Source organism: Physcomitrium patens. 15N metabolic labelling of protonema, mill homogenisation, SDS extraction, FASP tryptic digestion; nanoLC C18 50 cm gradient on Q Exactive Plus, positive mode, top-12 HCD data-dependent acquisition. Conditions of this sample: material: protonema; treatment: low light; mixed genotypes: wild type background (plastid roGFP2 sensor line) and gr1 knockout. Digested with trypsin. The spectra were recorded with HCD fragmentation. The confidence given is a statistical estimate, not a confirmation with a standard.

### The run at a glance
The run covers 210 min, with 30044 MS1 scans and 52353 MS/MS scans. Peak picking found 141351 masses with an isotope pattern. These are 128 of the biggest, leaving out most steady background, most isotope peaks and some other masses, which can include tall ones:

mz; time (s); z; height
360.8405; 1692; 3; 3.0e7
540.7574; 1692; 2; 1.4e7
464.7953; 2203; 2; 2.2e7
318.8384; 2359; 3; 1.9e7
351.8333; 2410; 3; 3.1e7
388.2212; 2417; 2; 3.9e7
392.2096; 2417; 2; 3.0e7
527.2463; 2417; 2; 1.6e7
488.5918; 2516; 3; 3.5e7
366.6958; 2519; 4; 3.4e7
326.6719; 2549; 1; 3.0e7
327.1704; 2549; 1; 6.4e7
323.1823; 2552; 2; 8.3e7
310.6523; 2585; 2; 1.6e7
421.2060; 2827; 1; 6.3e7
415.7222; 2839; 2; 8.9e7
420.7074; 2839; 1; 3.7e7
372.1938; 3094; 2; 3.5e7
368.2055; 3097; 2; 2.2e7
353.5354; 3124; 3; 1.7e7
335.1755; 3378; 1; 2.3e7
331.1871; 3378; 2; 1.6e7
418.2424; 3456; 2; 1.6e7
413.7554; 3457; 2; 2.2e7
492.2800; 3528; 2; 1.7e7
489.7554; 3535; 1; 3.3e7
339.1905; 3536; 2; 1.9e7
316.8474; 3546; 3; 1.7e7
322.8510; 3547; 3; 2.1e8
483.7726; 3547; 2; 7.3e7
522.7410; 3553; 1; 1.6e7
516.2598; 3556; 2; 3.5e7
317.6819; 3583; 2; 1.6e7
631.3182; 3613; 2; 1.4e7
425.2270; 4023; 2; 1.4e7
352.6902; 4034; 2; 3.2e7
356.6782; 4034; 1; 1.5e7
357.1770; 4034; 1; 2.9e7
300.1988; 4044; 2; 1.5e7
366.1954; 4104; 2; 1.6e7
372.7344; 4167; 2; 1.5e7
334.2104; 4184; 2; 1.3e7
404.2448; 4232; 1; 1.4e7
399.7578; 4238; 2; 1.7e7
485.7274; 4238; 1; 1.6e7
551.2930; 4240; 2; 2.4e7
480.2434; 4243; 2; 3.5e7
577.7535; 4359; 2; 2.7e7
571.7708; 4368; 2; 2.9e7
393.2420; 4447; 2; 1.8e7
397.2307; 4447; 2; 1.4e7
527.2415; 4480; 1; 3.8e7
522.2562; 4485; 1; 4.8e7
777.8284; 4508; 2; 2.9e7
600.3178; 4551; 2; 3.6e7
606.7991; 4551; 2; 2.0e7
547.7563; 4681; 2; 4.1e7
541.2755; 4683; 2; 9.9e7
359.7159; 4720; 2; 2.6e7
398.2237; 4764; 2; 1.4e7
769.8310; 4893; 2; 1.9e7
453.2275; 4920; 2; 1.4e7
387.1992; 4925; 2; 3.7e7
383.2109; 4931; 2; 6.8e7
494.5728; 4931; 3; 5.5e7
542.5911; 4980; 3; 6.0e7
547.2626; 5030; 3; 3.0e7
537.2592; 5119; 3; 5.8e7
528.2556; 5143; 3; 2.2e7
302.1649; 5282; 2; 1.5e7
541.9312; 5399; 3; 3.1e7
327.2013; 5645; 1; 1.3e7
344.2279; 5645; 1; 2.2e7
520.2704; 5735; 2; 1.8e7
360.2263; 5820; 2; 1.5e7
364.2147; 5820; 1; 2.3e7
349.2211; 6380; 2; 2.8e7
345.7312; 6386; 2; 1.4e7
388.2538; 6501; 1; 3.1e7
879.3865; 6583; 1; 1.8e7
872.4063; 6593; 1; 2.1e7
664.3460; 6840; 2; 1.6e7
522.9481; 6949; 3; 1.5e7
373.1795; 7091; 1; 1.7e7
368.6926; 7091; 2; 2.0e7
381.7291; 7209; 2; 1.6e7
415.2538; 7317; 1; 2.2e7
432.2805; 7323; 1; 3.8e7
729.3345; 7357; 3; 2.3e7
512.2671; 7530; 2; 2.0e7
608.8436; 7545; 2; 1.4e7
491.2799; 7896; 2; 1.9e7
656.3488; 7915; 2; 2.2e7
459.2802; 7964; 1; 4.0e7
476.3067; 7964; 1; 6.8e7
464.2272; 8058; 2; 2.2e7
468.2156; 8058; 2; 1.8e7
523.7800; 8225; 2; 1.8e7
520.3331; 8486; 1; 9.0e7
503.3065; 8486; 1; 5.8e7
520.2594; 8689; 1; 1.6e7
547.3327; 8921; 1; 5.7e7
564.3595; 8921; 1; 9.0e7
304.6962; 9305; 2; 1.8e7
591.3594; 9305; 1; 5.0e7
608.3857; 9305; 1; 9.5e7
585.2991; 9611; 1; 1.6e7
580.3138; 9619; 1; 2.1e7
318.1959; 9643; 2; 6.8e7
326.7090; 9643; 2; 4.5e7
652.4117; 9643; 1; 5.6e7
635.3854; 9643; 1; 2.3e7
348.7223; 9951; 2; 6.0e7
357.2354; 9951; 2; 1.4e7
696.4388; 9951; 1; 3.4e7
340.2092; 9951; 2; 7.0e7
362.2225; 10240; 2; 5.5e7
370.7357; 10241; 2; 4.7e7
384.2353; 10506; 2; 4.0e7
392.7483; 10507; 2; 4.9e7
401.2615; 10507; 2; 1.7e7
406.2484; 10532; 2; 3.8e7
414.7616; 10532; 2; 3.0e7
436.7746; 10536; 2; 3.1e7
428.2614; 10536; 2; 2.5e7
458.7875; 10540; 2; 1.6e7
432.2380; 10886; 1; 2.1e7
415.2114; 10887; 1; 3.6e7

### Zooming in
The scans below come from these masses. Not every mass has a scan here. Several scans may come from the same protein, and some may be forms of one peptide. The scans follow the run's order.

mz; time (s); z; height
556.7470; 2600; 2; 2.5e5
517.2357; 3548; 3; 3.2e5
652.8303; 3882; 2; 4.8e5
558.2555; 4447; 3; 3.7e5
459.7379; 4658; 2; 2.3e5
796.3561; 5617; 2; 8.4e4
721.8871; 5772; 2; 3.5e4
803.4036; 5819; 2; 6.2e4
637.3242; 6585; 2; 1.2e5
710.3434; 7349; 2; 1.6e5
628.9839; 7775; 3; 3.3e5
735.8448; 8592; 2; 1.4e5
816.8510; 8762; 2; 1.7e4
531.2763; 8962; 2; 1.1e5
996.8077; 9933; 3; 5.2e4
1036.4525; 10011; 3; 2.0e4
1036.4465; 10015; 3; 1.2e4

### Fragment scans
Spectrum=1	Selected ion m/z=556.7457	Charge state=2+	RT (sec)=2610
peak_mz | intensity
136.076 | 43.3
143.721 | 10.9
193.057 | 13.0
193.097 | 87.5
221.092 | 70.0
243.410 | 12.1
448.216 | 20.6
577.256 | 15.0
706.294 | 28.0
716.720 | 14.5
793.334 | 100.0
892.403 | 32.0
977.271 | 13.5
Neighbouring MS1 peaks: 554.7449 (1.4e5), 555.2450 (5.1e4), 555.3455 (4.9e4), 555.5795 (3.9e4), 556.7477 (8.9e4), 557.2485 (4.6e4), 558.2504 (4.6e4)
Top candidate: GYVSEEESGR, probability 0.99
Explained peaks: 136.076 is immonium Y; 193.097 is a2; 221.092 is b2; 448.216 is y4; 577.256 is y5; 706.294 is y6; 793.334 is y7; 892.403 is y8

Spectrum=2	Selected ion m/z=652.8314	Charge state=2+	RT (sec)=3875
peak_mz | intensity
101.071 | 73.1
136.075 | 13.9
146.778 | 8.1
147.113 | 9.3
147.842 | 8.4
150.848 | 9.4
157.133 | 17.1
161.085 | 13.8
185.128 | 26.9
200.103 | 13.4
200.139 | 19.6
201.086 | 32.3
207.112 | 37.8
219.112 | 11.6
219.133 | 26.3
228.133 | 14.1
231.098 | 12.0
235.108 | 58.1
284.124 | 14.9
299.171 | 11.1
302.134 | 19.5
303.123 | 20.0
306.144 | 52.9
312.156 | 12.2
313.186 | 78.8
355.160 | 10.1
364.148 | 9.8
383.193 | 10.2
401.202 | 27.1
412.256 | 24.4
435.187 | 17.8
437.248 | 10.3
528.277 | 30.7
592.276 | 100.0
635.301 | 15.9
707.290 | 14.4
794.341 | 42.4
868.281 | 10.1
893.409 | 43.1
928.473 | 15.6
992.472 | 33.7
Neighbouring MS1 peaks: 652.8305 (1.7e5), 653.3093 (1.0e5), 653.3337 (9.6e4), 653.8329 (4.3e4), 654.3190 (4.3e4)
Top candidate: LAQVVSDPSM[+15.9949]NK, probability 0.99
Explained peaks: 101.071 is immonium Q; 147.113 is y1; 157.133 is a2; 185.128 is b2; 284.124 is internal VSD-18; 299.171 is internal AQV; 302.134 is internal VSD; 313.186 is b3; 401.202 is internal VVSD; 412.256 is b4; 528.277 is y5-64; 592.276 is y5; 794.341 is y7; 893.409 is y8; 928.473 is y9-64; 992.472 is y9

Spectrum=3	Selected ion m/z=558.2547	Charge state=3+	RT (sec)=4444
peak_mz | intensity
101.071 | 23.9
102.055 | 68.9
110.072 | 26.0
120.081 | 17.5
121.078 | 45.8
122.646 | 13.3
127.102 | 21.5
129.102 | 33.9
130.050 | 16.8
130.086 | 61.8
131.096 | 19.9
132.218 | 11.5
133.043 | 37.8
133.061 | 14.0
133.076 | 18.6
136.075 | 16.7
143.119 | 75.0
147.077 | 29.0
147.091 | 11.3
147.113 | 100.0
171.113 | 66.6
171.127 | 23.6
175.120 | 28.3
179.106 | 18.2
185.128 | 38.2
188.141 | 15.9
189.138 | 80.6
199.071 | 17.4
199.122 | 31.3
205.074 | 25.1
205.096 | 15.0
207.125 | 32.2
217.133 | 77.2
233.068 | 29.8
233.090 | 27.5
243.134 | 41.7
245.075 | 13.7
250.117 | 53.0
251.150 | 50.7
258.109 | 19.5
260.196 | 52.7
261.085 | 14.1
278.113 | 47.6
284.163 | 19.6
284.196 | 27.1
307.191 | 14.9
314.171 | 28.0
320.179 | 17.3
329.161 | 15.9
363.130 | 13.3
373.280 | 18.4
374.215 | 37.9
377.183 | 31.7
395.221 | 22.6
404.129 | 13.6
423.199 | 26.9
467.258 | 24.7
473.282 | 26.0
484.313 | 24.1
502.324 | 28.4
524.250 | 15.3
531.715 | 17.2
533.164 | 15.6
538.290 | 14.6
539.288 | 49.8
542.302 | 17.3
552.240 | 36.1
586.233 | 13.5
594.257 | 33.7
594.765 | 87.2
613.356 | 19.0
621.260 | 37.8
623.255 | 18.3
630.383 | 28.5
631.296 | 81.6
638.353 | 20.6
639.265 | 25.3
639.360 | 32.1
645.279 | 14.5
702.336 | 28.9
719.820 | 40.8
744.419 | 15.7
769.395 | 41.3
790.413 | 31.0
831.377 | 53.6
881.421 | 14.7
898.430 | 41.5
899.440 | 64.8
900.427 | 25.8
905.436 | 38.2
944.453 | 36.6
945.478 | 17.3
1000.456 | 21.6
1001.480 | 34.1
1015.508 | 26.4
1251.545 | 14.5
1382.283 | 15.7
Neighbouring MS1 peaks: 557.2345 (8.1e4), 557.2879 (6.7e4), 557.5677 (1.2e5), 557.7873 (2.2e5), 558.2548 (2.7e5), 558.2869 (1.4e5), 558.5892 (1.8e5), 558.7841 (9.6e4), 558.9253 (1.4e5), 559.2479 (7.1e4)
Top candidate: LHGDESEDC[+57.0215]QELLK, probability 0.99
Explained peaks: 101.071 is immonium Q; 102.055 is immonium E; 110.072 is immonium H; 129.102 is y1-18; 130.086 is y1-17; 133.043 is immonium C(cam); 147.113 is y1; 251.150 is b2; 260.196 is y2; 373.280 is y3; 423.199 is b4; 484.313 is y4-18; 502.324 is y4; 533.164 is internal EDC[+57.0215]Q; 552.240 is b5; 613.356 is y5-17; 621.260 is b6-18; 630.383 is y5; 639.265 is b6; 790.413 is y6; 905.436 is y7

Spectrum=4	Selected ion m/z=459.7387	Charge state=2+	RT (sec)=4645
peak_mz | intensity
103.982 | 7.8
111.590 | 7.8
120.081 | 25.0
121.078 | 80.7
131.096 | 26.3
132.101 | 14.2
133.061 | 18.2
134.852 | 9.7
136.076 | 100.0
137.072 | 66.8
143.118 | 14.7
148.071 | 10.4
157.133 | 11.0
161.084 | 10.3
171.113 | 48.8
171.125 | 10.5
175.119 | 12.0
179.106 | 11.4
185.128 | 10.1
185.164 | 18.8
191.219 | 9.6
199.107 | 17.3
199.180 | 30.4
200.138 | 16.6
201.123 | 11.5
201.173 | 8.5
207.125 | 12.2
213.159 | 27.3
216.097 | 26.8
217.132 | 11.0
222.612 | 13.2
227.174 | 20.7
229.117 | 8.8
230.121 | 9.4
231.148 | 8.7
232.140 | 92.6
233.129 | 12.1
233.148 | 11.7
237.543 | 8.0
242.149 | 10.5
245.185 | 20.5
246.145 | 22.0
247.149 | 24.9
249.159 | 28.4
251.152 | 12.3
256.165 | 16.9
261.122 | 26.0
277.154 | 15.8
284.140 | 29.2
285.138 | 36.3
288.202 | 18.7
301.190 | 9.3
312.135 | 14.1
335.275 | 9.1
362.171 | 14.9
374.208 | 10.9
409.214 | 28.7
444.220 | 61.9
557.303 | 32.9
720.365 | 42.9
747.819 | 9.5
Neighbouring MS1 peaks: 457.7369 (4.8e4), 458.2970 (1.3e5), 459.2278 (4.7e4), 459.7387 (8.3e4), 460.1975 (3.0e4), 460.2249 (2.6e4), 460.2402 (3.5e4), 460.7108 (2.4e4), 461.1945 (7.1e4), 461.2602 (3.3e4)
Top candidate: TPYLPDGR, probability 0.99
Explained peaks: 136.076 is immonium Y; 171.113 is a2; 175.119 is y1; 199.107 is b2; 222.612 is y4(2+); 232.140 is y2; 362.171 is b3; 374.208 is internal PYL; 409.214 is y7(2+); 444.220 is y4; 557.303 is y5; 720.365 is y6

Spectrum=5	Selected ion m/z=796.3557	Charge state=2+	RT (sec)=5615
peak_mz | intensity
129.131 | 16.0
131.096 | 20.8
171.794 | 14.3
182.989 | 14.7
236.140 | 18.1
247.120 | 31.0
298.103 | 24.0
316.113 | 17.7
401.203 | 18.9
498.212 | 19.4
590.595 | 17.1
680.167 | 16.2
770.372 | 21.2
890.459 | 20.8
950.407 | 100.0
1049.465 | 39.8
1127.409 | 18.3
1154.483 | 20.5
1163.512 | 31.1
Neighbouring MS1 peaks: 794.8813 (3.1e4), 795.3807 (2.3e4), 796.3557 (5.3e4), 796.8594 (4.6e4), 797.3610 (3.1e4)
Top candidate: EADLNVGENSC[+57.0215]IDR, probability 0.90
Explained peaks: 298.103 is b3-18; 316.113 is b3; 950.407 is y8; 1049.465 is y9; 1163.512 is y10

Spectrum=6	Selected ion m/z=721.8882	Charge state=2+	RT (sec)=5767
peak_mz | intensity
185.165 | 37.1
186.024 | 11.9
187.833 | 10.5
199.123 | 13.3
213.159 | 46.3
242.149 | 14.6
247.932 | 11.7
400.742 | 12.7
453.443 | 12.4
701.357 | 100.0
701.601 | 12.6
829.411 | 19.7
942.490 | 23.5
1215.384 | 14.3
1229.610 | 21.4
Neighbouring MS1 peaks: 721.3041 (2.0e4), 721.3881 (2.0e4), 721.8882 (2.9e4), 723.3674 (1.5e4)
Top candidate: LVASELQPSGGVER with an M+1 precursor, probability 0.90
Explained peaks: 185.165 is a2; 213.159 is b2; 242.149 is internal LQ; 701.357 is y7; 829.411 is y8; 942.490 is y9; 1229.610 is y12

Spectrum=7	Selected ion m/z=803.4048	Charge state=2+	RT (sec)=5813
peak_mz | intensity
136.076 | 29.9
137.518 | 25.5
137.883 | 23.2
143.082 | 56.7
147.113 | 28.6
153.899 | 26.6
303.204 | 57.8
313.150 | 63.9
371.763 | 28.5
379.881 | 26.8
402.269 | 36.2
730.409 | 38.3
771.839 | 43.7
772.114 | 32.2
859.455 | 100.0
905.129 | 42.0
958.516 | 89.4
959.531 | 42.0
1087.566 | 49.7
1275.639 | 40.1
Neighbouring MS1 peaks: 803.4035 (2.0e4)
Top candidate: AASTSTEVENDVVGVK, probability 0.99
Explained peaks: 143.082 is b2; 147.113 is y1; 303.204 is y3; 313.150 is b4-18; 402.269 is y4; 730.409 is y7; 859.455 is y8; 958.516 is y9; 1087.566 is y10; 1275.639 is y12

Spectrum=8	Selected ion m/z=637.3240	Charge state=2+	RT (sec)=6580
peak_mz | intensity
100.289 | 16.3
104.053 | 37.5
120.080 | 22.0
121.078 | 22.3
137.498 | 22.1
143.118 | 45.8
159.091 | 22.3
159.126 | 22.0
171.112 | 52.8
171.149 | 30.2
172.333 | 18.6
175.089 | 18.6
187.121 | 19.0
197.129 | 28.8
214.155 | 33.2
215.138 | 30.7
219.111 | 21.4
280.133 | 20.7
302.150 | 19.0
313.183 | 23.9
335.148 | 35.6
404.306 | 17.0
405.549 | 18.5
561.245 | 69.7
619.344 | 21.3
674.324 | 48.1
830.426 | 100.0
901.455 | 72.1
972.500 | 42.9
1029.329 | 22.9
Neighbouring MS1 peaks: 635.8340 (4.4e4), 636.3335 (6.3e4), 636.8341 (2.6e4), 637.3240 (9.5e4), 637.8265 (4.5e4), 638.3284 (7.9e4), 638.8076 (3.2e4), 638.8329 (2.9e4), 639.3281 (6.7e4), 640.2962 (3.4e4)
Top candidate: AVMAAGVIPEC[+57.0215]R, probability 0.99
Explained peaks: 104.053 is immonium M; 143.118 is a2; 171.112 is b2; 302.150 is b3; 335.148 is y2; 561.245 is y4; 674.324 is y5; 830.426 is y7; 901.455 is y8; 972.500 is y9

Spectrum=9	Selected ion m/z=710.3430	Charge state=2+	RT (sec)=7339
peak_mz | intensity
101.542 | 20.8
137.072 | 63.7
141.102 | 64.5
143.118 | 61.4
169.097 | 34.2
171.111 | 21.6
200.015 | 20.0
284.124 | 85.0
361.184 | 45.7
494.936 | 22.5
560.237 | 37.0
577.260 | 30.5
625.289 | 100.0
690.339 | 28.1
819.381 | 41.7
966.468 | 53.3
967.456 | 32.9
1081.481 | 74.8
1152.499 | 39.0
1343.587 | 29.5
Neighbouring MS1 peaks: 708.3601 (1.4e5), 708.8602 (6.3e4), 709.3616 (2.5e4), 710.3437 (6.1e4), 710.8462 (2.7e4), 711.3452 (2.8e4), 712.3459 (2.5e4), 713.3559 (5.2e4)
Top candidate: AVPADFEITDGER, probability 0.99
Explained peaks: 141.102 is internal PA-28; 143.118 is a2; 169.097 is internal PA; 171.111 is b2; 284.124 is internal PAD; 361.184 is y3; 560.237 is y5-17; 577.260 is y5; 625.289 is y11(2+); 690.339 is y6; 819.381 is y7; 966.468 is y8; 1081.481 is y9; 1152.499 is y10

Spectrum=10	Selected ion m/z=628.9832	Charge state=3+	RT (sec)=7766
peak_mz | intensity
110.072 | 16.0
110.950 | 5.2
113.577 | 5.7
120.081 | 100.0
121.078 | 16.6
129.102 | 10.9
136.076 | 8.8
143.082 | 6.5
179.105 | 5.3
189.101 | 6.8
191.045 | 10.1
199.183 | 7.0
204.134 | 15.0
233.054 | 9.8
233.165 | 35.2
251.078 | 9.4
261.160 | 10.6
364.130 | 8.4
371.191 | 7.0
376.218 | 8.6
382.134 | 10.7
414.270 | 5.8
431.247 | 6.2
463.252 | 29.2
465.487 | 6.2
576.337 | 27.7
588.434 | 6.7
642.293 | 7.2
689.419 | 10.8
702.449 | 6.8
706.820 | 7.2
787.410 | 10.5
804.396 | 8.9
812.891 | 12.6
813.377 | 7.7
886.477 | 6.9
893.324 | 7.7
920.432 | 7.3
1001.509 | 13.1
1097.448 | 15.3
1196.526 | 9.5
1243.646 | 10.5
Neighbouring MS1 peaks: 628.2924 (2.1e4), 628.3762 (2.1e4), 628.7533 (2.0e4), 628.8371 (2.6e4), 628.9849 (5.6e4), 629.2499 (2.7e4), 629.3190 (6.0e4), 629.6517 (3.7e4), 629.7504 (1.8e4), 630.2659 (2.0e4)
Top candidate: FLEDHPGGDEVLLSATGK, probability 0.90
Explained peaks: 110.072 is immonium H; 120.081 is immonium F; 129.102 is y1-18; 204.134 is y2; 233.165 is a2; 261.160 is b2; 376.218 is y4; 382.134 is internal EDH; 463.252 is y5; 576.337 is y6; 642.293 is b5; 689.419 is y7; 812.891 is y16(2+); 1097.448 is b10; 1196.526 is b11; 1243.646 is y13
Likely interfering peptide: AAIDVVC[+57.0215]NPLGK, 2+, precursor 628.84. Ions: 143.082 is b2; 371.191 is b4; 414.270 is y4; 787.410 is y7; 886.477 is y8; 1001.509 is y9

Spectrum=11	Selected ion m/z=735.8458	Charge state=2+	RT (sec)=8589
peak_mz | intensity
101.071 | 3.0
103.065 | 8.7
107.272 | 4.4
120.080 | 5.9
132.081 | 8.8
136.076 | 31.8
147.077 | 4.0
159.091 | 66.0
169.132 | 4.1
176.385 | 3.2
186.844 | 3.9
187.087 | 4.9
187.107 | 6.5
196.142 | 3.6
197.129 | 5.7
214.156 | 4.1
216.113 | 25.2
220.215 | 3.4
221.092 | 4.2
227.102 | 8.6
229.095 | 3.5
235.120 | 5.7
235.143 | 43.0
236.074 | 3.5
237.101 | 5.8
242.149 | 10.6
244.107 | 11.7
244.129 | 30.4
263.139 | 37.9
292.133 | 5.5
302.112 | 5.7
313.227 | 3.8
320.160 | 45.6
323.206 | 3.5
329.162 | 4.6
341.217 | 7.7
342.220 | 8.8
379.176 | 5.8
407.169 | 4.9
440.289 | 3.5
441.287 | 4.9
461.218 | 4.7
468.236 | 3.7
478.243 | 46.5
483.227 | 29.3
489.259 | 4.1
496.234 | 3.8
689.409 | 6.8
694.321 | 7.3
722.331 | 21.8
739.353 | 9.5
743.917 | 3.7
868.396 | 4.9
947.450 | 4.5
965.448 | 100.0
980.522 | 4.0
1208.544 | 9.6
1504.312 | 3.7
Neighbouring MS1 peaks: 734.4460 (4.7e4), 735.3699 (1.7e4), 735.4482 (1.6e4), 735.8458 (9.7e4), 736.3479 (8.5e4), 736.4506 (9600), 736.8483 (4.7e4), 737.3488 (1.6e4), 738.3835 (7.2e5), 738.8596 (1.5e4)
Top candidate: none found

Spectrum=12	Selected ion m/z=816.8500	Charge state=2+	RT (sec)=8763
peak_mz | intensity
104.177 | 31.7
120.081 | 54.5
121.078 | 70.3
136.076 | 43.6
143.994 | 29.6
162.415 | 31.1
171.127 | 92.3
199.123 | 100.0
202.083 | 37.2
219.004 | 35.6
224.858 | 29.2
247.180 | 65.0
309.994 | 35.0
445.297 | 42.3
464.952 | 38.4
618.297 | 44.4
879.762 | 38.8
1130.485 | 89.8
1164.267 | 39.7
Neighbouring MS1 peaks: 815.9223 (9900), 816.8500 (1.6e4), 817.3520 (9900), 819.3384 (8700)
Top candidate: SNDSVSFYDWAEGR, probability 0.60 / anything else, probability 0.40
Explained peaks: 120.081 is immonium F; 136.076 is immonium Y; 202.083 is b2; 618.297 is y5; 1130.485 is y9

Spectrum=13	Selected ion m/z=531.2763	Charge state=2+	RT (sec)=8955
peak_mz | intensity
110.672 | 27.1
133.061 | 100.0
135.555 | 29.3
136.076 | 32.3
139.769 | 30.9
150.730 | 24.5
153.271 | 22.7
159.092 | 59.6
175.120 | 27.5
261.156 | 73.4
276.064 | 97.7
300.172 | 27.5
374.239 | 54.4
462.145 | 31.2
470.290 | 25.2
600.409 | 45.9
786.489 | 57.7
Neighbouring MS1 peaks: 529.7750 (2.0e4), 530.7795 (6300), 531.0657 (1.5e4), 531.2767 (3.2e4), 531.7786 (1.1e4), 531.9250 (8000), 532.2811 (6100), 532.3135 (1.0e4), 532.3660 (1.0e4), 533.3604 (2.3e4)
Top candidate: DC[+57.0215]WLIIGGK, probability 0.99
Explained peaks: 159.092 is immonium W; 261.156 is y3; 276.064 is b2; 300.172 is internal WL; 374.239 is y4; 462.145 is b3; 600.409 is y6; 786.489 is y7

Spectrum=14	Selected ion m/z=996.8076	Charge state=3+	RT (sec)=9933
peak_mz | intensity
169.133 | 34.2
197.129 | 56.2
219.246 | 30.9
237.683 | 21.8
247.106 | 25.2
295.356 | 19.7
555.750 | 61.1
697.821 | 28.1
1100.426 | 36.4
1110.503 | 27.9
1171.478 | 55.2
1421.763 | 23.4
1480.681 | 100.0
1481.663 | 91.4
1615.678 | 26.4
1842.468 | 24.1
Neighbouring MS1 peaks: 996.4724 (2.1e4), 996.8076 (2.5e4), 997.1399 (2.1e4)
Top candidate: TDHQPIM[+15.9949]EAALGNIPVIAFC[+57.0215]DTDSPMK with an M+1 precursor, probability 0.60 / anything else, probability 0.40
Explained peaks: 169.133 is internal PV-28; 197.129 is internal PV; 555.750 is b10(2+); 697.821 is b13(2+); 1100.426 is y9; 1110.503 is b10; 1171.478 is y10; 1480.681 is y13

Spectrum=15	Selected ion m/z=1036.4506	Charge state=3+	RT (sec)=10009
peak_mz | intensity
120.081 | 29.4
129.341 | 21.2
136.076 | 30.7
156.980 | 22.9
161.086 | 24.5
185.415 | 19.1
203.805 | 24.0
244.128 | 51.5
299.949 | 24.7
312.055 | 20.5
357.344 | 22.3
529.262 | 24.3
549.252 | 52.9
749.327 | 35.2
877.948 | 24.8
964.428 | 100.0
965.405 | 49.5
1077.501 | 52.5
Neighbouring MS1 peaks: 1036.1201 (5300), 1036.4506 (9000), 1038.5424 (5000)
Top candidate: SGVYWSWNNQSNSFENELSQEASDAEK with an M+1 precursor, probability 0.50 / anything else, probability 0.50
Explained peaks: 120.081 is immonium F; 136.076 is immonium Y; 244.128 is b3; 549.252 is y5; 749.327 is y7; 964.428 is y9; 1077.501 is y10

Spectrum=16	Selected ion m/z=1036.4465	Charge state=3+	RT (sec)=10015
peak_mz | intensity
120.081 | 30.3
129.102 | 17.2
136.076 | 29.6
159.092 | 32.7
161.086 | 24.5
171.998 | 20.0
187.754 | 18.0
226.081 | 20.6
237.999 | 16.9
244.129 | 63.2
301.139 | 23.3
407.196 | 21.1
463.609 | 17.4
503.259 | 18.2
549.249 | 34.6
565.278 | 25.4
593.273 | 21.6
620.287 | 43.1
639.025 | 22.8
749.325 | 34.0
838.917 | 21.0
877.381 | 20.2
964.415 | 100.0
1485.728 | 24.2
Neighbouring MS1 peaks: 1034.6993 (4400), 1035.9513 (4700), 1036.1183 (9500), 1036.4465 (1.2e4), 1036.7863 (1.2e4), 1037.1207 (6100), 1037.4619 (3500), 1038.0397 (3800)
Top candidate: SGVYWSWNNQSNSFEN[+0.9840]ELSQEASDAEK, probability 0.20 / SGVYWSWN[+0.9840]NQSNSFENELSQEASDAEK, probability 0.20 / SGVYWSWNNQSN[+0.9840]SFENELSQEASDAEK, probability 0.15 / SGVYWSWNN[+0.9840]QSNSFENELSQEASDAEK, probability 0.15 / anything else, probability 0.30
Explained peaks, assuming the first: 120.081 is immonium F; 129.102 is y1-18; 136.076 is immonium Y; 159.092 is immonium W; 244.129 is b3; 407.196 is b4; 549.249 is y5; 565.278 is a5; 593.273 is b5; 620.287 is y6; 749.325 is y7; 877.381 is y8; 964.415 is y9

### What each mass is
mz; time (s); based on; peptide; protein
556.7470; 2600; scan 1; GYVSEEESGR; PpPOR2
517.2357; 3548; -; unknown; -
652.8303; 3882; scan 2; LAQVVSDPSM[+15.9949]NK; PpPOR2
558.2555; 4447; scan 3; LHGDESEDC[+57.0215]QELLK; Thioredoxin domain-containing protein (A0A2K1JMR9)
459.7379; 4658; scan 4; TPYLPDGR; 4-hydroxy-tetrahydrodipicolinate synthase (A0A2K1KEC5)
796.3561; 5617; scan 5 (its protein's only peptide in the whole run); EADLNVGENSC[+57.0215]IDR; Mitochondrial import inner membrane translocase subunit (A9RTV9) (rests on one peptide)
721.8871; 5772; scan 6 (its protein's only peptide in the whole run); LVASELQPSGGVER with an M+1 precursor; HECT-type E3 ubiquitin transferase (A0A7I4F0P7) (rests on one peptide)
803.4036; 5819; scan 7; AASTSTEVENDVVGVK; 2-C-methyl-D-erythritol 2,4-cyclodiphosphate synthase (A0A2K1KV37)
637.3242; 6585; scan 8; AVMAAGVIPEC[+57.0215]R; Plastid ribosomal protein S21 (A9TIY3)
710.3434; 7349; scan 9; AVPADFEITDGER; a variant or close relative of Coatomer subunit beta' (A0A2K1JGV2)
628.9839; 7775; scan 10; FLEDHPGGDEVLLSATGK; Cytochrome b5 heme-binding domain-containing protein (A9SE60)
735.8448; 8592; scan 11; unknown; -
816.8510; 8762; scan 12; SNDSVSFYDWAEGR (uncertain); Coatomer subunit beta' (A0A2K1JGV2), if the peptide is right
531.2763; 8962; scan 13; DC[+57.0215]WLIIGGK; Cytochrome b5 heme-binding domain-containing protein (A9SE60)
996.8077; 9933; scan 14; TDHQPIM[+15.9949]EAALGNIPVIAFC[+57.0215]DTDSPMK with an M+1 precursor (uncertain); Small ribosomal subunit protein uS2 (A0A2K1JHY8), if the peptide is right
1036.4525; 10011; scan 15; SGVYWSWNNQSNSFENELSQEASDAEK with an M+1 precursor (uncertain); a variant or close relative of PpPOR2, if the peptide is right
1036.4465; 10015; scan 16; SGVYWSWNNQSNSFEN[+0.9840]ELSQEASDAEK (only a guess); a variant or close relative of PpPOR2, if the peptide is right

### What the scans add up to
- Scans 1 and 2: 2 peptides of NADPH-protochlorophyllide oxidoreductase (PpPOR2, Q75WT5). These scans cover residues 338-347 and 349-360 of its 402 residues. Scans 15 and 16 may belong here too.
- Scans 10 and 13: 2 peptides of Cytochrome b5 heme-binding domain-containing protein (LOC112291498, A9SE60). These scans cover residues 24-32 and 39-56 of its 143 residues.